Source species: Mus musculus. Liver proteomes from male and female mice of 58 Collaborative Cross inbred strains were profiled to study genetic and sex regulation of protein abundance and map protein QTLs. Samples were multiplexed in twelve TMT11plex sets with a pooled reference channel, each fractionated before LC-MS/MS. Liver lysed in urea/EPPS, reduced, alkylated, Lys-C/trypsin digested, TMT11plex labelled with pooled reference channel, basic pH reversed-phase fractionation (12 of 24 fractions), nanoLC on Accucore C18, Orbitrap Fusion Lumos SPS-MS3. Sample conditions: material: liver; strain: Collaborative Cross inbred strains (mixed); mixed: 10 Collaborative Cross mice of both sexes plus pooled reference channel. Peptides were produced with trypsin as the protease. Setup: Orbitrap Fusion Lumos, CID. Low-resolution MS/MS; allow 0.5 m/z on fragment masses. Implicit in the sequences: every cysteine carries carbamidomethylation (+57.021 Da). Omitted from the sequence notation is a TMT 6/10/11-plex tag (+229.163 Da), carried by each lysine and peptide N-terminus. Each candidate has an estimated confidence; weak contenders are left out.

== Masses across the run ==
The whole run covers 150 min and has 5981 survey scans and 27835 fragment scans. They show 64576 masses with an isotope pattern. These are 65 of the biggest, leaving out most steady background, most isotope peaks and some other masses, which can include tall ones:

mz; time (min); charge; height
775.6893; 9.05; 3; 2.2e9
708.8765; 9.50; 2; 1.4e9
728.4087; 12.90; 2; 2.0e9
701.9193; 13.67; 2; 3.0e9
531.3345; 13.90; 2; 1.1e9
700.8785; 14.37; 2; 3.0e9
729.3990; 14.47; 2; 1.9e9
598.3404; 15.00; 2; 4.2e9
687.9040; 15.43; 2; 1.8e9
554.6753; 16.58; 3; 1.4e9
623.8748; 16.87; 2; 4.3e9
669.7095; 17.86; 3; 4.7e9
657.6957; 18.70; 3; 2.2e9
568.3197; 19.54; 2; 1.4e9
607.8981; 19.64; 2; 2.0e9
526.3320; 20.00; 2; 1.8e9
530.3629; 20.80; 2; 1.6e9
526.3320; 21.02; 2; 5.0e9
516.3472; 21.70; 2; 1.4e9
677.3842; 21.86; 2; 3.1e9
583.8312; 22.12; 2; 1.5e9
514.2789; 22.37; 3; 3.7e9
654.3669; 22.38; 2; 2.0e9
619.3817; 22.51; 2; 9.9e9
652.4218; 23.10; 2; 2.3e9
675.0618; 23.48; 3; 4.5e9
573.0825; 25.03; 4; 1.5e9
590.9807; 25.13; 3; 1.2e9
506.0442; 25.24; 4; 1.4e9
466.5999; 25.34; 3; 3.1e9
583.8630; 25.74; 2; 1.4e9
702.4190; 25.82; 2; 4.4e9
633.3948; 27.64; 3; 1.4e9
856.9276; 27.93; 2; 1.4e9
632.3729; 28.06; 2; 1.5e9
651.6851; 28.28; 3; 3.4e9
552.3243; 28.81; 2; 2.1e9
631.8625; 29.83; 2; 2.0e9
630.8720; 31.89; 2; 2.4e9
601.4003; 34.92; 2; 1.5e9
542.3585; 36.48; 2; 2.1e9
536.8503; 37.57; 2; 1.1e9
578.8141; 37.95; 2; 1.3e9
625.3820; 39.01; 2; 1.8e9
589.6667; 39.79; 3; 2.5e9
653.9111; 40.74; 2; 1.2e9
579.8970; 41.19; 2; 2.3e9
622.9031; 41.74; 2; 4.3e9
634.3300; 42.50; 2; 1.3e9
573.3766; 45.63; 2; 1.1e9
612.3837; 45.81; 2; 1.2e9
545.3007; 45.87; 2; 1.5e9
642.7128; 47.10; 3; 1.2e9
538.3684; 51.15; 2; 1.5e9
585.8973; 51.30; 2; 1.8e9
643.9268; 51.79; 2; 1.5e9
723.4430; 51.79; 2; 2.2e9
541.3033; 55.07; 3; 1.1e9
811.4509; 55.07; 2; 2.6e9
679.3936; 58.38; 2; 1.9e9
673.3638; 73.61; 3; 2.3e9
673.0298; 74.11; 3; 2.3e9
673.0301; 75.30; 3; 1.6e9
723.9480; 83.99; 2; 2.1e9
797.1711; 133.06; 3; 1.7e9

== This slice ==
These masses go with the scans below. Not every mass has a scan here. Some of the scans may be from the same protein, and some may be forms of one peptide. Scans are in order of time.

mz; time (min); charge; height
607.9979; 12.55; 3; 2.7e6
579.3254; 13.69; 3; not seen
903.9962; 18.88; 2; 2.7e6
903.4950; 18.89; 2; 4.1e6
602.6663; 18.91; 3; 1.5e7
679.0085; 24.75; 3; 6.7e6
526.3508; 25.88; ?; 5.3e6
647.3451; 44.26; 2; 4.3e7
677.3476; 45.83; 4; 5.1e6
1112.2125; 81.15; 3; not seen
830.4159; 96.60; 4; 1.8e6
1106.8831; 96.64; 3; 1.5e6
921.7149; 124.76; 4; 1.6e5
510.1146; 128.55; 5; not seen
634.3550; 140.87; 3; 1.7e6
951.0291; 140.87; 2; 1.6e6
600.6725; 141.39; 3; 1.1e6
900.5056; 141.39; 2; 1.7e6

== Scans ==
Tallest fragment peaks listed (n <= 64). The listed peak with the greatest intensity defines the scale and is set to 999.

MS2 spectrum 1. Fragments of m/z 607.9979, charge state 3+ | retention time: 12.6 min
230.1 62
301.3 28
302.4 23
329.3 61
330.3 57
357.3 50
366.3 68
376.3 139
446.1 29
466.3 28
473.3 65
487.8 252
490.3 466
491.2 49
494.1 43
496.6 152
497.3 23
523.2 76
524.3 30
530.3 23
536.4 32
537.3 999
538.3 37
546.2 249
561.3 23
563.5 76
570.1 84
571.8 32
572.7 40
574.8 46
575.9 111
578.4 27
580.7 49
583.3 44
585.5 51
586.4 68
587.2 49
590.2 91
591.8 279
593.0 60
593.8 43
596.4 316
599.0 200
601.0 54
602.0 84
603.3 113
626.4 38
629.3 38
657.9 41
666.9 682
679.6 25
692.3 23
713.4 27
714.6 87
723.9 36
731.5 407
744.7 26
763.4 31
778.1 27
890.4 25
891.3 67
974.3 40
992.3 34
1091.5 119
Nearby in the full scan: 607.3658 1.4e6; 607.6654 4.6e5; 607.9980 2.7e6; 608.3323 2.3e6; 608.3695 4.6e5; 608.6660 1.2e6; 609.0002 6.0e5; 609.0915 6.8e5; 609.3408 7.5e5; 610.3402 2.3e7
Fragment ions: 376.3 = y1; 466.3 = y6^2; 473.3 = y2-17; 487.8 = b7-18^2; 490.3 = y2; 491.2 = y2 iso1; 496.6 = b7^2; 530.3 = y7^2; 537.3 = b8-18^2; 546.2 = b8^2; 586.4 = y3-17; 603.3 = y3; 666.9 = b10^2; 692.3 = b4; 723.9 = b11^2; 731.5 = y4; 763.4 = b5; 891.3 = b6; 1091.5 = b8
Potential peptides:
1) GM[Oxidation]EEAQTVQLNK - 99%
From: Vacuolar protein sorting-associated protein 37B (Vps37b, Q8R0J7)

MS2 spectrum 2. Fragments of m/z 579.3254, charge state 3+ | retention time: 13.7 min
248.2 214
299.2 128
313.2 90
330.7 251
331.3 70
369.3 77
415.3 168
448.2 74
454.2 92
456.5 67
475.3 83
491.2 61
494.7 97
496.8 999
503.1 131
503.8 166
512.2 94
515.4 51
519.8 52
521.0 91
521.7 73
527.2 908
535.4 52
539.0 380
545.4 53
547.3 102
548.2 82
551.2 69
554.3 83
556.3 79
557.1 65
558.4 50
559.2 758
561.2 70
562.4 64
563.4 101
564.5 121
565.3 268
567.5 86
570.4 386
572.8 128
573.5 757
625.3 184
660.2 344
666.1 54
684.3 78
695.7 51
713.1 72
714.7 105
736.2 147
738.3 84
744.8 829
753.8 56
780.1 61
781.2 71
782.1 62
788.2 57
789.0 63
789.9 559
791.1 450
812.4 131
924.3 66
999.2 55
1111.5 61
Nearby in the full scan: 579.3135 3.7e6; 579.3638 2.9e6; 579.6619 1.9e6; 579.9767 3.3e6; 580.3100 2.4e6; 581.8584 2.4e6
Fragment ions: none
Potential peptides: not identified

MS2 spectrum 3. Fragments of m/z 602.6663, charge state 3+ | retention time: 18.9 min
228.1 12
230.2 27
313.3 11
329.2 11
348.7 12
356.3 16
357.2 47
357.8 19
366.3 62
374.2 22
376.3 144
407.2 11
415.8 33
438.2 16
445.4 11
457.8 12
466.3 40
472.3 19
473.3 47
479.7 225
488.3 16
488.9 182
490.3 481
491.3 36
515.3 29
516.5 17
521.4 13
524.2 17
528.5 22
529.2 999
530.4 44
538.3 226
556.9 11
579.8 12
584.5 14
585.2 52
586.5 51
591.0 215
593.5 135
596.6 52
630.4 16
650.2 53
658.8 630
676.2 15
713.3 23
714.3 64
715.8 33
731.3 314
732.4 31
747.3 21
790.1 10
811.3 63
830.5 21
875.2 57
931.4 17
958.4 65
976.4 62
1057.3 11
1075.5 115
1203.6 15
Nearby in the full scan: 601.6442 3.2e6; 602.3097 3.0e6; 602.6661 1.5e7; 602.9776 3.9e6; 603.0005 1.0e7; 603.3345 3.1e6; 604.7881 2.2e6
Against scan 1, the neutral mass is about 15.99 Da lighter. Shared peaks include scan 1's y1, y2, y4 and y6^2. Moved by the same mass, divided by the ion's charge: that scan's b5 to 747.3, b7^2 to 488.9, b8 to 1075.5, b8^2 to 538.3, b10^2 to 658.8.
Fragment ions: 366.3 = y4^2; 376.3 = y1; 415.8 = y5^2; 466.3 = y6^2; 473.3 = y2-17; 479.7 = b7-18^2; 488.9 = b7^2; 490.3 = y2; 491.3 = y2 iso1; 529.2 = b3-18 or b8-18^2; 538.3 = b8^2; 593.5 = b9-18^2; 596.6 = parent-18^3; 658.8 = b10^2; 714.3 = y4-17; 715.8 = b11^2; 731.3 = y4; 732.4 = y4 iso1; 747.3 = b5; 830.5 = y5; 958.4 = b7-18; 976.4 = b7; 1075.5 = b8; 1203.6 = b9
Potential peptides:
1) GMEEAQTVQLNK - 99%
From: Vacuolar protein sorting-associated protein 37B (Vps37b, Q8R0J7)

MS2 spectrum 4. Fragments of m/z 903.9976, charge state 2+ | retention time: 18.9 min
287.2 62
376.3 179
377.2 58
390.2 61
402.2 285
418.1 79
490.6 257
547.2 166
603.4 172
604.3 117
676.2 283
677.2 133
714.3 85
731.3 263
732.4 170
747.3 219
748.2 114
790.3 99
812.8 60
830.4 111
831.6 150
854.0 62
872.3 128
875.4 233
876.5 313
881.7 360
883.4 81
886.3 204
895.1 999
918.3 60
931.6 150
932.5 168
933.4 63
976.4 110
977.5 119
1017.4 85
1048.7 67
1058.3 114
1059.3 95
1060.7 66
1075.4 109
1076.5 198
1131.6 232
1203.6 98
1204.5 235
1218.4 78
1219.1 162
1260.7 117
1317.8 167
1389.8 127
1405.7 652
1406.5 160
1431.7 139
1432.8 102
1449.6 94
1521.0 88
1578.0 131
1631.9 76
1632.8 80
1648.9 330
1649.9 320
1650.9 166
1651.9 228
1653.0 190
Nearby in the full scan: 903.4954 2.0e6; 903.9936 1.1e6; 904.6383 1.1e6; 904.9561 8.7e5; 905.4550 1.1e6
Compared with scan 3, the neutral mass is about 1.00 Da heavier. Recurring here: that scan's b5, y1, y4 and y5.
Fragment ions: 287.2 = b1; 376.3 = y1; 377.2 = y1 iso1; 390.2 = a2; 418.1 = b2; 547.2 = b3; 603.4 = y3; 676.2 = b4; 677.2 = b4 iso1; 714.3 = y4-17; 731.3 = y4; 747.3 = b5; 748.2 = b5 iso1; 830.4 = y5; 876.5 = b6; 895.1 = parent-18^2; 931.6 = y6; 977.5 = b7; 1060.7 = y7; 1076.5 = b8; 1131.6 = y8; 1204.5 = b9; 1260.7 = y9; 1317.8 = b10; 1389.8 = y10; 1431.7 = b11; 1432.8 = b11 iso1; 1521.0 = y11
Potential peptides:
1) GMEEAQ[Deamidated]TVQLNK - 70%
2) GMEEAQTVQ[Deamidated]LNK - 15%
From: Vacuolar protein sorting-associated protein 37B (Vps37b, Q8R0J7)

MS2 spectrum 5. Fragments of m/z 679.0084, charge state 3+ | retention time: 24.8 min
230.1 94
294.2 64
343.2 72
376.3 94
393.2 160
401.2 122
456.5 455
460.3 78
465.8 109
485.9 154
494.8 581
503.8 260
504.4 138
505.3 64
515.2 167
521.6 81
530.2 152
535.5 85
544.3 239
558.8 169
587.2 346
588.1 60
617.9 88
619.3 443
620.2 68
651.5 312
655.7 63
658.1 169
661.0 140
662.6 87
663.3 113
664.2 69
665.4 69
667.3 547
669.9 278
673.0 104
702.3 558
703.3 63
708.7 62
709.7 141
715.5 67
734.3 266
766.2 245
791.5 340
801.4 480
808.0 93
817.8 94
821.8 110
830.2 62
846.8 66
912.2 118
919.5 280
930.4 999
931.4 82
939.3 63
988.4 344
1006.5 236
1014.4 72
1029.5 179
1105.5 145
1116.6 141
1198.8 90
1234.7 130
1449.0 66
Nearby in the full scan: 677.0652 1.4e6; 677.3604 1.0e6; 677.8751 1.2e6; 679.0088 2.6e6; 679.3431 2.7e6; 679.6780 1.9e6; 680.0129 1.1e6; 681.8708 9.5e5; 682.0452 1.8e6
Fragment ions: 294.2 = y5^2; 343.2 = b1; 393.2 = y3; 401.2 = y7^2; 460.3 = b6^2; 465.8 = y8^2; 503.8 = b7^2; 515.2 = y9^2; 530.2 = y4; 544.3 = b8-18^2; 558.8 = y10^2; 587.2 = y5; 588.1 = y5 iso1; 617.9 = b9^2; 619.3 = b3; 620.2 = b3 iso1; 651.5 = y12^2; 667.3 = b10^2; 673.0 = parent-18^3; 702.3 = y6; 703.3 = y6 iso1; 708.7 = y13^2; 734.3 = b4; 791.5 = b5; 801.4 = y7; 821.8 = b13^2; 846.8 = y15^2; 919.5 = b6; 930.4 = y8; 931.4 = y8 iso1; 1006.5 = b7; 1029.5 = y9; 1105.5 = b8; 1116.6 = y10; 1234.7 = b9
Potential peptides:
1) ILYN[Deamidated]GQSVEVDGHSMR - 98%
From: Receptor-type tyrosine-protein phosphatase F (Ptprf, A2A8L5)

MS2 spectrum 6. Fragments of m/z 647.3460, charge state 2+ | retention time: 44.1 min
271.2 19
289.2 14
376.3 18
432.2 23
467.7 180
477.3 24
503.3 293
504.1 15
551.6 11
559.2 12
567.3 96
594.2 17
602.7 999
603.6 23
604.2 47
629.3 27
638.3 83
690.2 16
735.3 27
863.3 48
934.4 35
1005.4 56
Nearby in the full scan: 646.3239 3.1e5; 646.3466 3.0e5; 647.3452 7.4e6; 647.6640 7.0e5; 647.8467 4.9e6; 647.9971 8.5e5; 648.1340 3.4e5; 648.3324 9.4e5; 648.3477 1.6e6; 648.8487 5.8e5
Fragment ions: 289.2 = y3; 477.3 = a3; 559.2 = y6; 604.2 = b4; 638.3 = parent-18^2; 735.3 = b5; 863.3 = b6; 934.4 = b7; 1005.4 = b8
Potential peptides:
1) FAGVMQAAQAA - 90%
From: Hydroxymethylglutaryl-CoA lyase, mitochondrial (Hmgcl, P38060)

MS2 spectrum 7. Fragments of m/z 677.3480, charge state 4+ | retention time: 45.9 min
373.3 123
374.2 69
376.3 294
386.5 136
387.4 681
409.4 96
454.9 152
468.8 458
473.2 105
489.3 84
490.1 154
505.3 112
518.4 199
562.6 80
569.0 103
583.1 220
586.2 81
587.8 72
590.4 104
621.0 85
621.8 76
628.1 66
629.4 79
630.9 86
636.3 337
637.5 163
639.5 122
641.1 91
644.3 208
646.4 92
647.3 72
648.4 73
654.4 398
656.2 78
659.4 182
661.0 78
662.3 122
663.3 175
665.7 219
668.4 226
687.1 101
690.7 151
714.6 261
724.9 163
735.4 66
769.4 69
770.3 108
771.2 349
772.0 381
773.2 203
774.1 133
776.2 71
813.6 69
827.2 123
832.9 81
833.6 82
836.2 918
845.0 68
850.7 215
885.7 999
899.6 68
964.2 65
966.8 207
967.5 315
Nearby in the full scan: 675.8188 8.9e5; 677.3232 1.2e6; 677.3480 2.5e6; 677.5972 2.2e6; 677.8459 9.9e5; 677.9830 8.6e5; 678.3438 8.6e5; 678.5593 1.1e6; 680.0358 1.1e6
Fragment ions: none
Potential peptides: no confident match

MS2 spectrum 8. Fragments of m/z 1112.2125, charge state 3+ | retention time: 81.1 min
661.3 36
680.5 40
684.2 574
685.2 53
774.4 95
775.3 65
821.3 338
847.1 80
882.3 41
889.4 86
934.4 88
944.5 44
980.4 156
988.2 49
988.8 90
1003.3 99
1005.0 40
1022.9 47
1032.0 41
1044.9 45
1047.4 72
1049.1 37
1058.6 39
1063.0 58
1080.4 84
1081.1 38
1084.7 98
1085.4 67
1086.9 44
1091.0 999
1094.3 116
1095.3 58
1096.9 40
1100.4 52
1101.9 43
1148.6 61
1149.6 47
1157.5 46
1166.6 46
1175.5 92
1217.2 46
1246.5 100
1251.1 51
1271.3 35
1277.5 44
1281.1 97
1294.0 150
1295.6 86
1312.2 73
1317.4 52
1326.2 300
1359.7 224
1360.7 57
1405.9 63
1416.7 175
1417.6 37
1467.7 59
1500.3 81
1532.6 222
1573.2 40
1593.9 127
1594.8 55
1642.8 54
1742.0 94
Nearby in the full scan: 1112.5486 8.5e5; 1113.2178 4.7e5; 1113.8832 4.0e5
Fragment ions: 661.3 = b4; 684.2 = y6; 685.2 = y6 iso1; 774.4 = b5; 821.3 = y7; 847.1 = y15^2; 934.4 = y8; 988.8 = y18^2; 1003.3 = b8; 1044.9 = y19^2; 1094.3 = b19^2; 1148.6 = y10; 1149.6 = y10 iso1; 1166.6 = y21^2; 1246.5 = b10; 1277.5 = y11; 1281.1 = y24^2; 1326.2 = b23^2; 1359.7 = b11; 1360.7 = b11 iso1; 1416.7 = b12; 1417.6 = b12 iso1; 1467.7 = b26^2; 1532.6 = b27^2; 1593.9 = y14; 1594.8 = y14 iso1; 1642.8 = b14; 1742.0 = b15
Potential peptides:
1) GM[Oxidation]NLLGGDENLGPEVGMQETLLHPGEEPR - 99%
From: Protein SON (Son, Q9QX47)

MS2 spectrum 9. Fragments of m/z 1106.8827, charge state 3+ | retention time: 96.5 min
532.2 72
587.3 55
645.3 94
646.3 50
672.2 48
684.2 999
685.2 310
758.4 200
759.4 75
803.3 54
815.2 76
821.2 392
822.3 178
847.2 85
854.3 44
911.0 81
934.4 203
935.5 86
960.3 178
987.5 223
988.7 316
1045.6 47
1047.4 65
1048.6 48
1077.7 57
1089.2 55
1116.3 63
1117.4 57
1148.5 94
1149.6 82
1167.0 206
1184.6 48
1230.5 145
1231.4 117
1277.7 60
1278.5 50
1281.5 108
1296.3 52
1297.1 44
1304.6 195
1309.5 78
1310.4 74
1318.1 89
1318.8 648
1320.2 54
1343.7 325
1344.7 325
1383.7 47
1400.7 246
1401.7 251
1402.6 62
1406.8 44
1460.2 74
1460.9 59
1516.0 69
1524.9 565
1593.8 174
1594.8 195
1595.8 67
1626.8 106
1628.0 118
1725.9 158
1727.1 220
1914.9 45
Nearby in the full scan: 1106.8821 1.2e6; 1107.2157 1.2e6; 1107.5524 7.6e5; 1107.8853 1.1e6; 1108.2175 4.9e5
Relative to scan 8, the neutral mass is about 15.99 Da lighter. Shared peaks include that scan's y8, y10, y11, y14, y15^2, y18^2, y21^2 and y24^2. Moved by the same mass: scan 8's b4 to 645.3, b5 to 758.4, b8 to 987.5, b10 to 1230.5, b11 to 1343.7.
Fragment ions: 532.2 = b3; 587.3 = y5; 645.3 = b4; 646.3 = b4 iso1; 684.2 = y6; 685.2 = y6 iso1; 758.4 = b5; 759.4 = b5 iso1; 803.3 = y7-18; 821.2 = y7; 822.3 = y7 iso1; 847.2 = y15^2; 934.4 = y8; 935.5 = y8 iso1; 960.3 = y17^2; 987.5 = b8; 988.7 = y18^2; 1047.4 = y9; 1048.6 = y9 iso1; 1116.3 = b9; 1148.5 = y10; 1149.6 = y10 iso1; 1167.0 = y21^2; 1230.5 = b10; 1231.4 = b10 iso1; 1277.7 = y11; 1278.5 = y11 iso1; 1281.5 = y24^2; 1318.1 = b23^2; 1343.7 = b11; 1344.7 = b11 iso1; 1383.7 = b12-17; 1400.7 = b12; 1401.7 = b12 iso1; 1593.8 = y14; 1594.8 = y14 iso1; 1626.8 = b14; 1628.0 = b14 iso1; 1725.9 = b15
Potential peptides:
1) GMNLLGGDENLGPEVGMQETLLHPGEEPR - 99%
From: Protein SON (Son, Q9QX47)

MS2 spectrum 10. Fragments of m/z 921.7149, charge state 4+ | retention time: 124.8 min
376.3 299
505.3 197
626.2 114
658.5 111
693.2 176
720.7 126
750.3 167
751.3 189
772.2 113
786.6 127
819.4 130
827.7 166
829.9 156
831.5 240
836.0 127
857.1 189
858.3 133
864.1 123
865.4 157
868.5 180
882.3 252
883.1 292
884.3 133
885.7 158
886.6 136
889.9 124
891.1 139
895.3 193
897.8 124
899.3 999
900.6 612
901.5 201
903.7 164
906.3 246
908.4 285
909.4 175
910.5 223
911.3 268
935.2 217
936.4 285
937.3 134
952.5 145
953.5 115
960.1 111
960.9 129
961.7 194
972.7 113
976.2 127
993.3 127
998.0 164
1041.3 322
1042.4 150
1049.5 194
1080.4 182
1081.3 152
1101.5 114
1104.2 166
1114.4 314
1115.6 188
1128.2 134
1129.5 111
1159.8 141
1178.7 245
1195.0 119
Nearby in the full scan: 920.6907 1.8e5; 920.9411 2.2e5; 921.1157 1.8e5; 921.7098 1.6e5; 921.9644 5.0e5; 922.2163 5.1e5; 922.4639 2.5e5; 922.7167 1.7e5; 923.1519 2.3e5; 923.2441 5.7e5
Fragment ions: 376.3 = y1; 505.3 = y2; 626.2 = b4; 693.2 = y4; 750.3 = y5; 882.3 = y15^2; 899.3 = b6; 936.4 = y6; 937.3 = y6 iso1; 960.9 = b16^2; 993.3 = y7; 1080.4 = y8; 1081.3 = y8 iso1; 1114.4 = y19^2; 1178.7 = y20^2
Potential peptides:
1) VSPICLPGTSSEYNVSPGDMGLISGWGSTEK - 90%
From: Complement C1s-1 subcomponent (C1s1, Q8CG14)

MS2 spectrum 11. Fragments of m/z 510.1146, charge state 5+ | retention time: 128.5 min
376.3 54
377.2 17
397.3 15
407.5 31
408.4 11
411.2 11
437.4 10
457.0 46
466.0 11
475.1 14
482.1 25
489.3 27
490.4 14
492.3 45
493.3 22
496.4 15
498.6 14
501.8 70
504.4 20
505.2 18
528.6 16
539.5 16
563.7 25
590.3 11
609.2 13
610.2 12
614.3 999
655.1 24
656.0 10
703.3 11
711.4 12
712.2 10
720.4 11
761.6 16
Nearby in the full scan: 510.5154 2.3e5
Fragment ions: 376.3 = y1; 377.2 = y1 iso1; 489.3 = y2; 655.1 = b10^2
Potential peptides:
1) LVNQEVLADPLVPPQLTIK with an M+1 precursor - 60%
From: NADH-ubiquinone oxidoreductase 75 kDa subunit, mitochondrial (Ndufs1, Q91VD9), if the peptide is right

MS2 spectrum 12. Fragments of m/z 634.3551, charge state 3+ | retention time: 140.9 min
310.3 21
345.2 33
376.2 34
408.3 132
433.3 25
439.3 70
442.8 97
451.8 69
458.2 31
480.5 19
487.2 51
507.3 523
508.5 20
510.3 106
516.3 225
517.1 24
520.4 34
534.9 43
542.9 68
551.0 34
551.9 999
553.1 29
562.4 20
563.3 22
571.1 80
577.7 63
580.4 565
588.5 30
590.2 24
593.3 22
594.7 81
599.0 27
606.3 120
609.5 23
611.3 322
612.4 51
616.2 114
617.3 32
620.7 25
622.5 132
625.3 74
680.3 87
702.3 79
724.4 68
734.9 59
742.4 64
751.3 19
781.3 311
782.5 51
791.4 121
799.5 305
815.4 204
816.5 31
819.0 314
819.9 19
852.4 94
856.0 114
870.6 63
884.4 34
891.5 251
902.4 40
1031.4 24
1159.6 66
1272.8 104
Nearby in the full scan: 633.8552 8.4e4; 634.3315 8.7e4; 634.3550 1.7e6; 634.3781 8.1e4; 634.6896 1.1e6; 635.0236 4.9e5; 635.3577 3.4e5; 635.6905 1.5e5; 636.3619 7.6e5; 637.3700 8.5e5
Fragment ions: 408.3 = b5^2; 433.3 = y4; 516.3 = b7^2; 551.9 = b8^2; 571.1 = b3 or b9-18^2; 580.4 = b9^2; 611.3 = y6-18; 612.4 = y6-18 iso1; 702.3 = b4; 724.4 = y7-18; 734.9 = b12^2; 742.4 = y7; 791.4 = b13^2; 799.5 = y8; 815.4 = b5; 816.5 = b5 iso1; 852.4 = y9-18; 856.0 = b14^2; 870.6 = y9; 884.4 = b6-18; 891.5 = b15^2; 902.4 = b6; 1031.4 = b7; 1159.6 = b9; 1272.8 = b10
Potential peptides:
1) LIDMLSEAGLPVIEAT - 99%
From: Hydroxymethylglutaryl-CoA lyase, mitochondrial (Hmgcl, P38060)

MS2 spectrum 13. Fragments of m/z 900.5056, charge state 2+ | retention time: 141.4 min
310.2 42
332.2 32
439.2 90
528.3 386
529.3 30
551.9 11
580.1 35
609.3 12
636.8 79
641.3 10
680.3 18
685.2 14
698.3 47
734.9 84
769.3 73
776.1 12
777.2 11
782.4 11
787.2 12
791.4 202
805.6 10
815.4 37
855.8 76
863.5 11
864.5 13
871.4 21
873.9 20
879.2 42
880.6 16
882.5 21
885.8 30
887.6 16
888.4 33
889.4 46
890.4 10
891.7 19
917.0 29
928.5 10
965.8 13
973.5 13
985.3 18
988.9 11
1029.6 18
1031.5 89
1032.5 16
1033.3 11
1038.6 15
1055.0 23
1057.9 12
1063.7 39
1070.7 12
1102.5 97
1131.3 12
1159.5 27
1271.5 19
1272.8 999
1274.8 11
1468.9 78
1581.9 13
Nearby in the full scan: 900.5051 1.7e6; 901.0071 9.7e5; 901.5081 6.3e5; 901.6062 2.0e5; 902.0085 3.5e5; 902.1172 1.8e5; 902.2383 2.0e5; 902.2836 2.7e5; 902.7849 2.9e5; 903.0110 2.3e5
Against scan 12, the neutral mass is about 101.05 Da lighter. The peaks in common include that scan's b5, b7, b9 and b10. Moved by the same mass: that scan's y4 to 332.2 (y3 here), y8 to 698.3 (y7 here), y9 to 769.3 (y8 here).
Fragment ions: 332.2 = y3; 439.2 = b2-17; 528.3 = y5; 529.3 = y5 iso1; 698.3 = y7; 769.3 = y8; 815.4 = b5; 1031.5 = b7; 1032.5 = b7 iso1; 1102.5 = b8; 1159.5 = b9; 1272.8 = b10; 1468.9 = b12
Potential peptides:
1) LIDMLSEAGLPVIEA - 99%
From: Hydroxymethylglutaryl-CoA lyase, mitochondrial (Hmgcl, P38060)

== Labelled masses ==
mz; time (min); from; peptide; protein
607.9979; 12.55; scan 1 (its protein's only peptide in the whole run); GM[Oxidation]EEAQTVQLNK; Vps37b (rests on one peptide)
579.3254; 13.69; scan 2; not assigned; -
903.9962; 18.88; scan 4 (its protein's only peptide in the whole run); GMEEAQ[Deamidated]TVQLNK (uncertain); Vps37b (rests on one peptide)
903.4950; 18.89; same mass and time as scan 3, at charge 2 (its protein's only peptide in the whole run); GMEEAQTVQLNK; Vps37b (rests on one peptide)
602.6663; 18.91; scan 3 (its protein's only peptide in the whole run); GMEEAQTVQLNK; Vps37b (rests on one peptide)
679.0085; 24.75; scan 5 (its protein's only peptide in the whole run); ILYN[Deamidated]GQSVEVDGHSMR; Ptprf (rests on one peptide)
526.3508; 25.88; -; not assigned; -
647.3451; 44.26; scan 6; FAGVMQAAQAA; Hmgcl
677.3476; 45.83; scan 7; not assigned; -
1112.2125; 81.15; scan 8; GM[Oxidation]NLLGGDENLGPEVGMQETLLHPGEEPR; Son
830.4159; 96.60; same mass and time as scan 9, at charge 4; GMNLLGGDENLGPEVGMQETLLHPGEEPR; Son
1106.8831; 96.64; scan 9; GMNLLGGDENLGPEVGMQETLLHPGEEPR; Son
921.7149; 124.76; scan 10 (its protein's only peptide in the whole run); VSPICLPGTSSEYNVSPGDMGLISGWGSTEK; C1s1 (rests on one peptide)
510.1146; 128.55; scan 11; LVNQEVLADPLVPPQLTIK with an M+1 precursor (uncertain); Ndufs1, if the peptide is right
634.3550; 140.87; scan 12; LIDMLSEAGLPVIEAT; Hmgcl
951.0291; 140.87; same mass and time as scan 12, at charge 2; LIDMLSEAGLPVIEAT; Hmgcl
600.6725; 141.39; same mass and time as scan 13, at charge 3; LIDMLSEAGLPVIEA; Hmgcl
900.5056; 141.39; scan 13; LIDMLSEAGLPVIEA; Hmgcl

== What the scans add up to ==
- Scans 6, 12 and 13: 3 peptides of Hydroxymethylglutaryl-CoA lyase, mitochondrial (Hmgcl, P38060). These scans cover residues 59-74 and 150-160 of its 325 residues.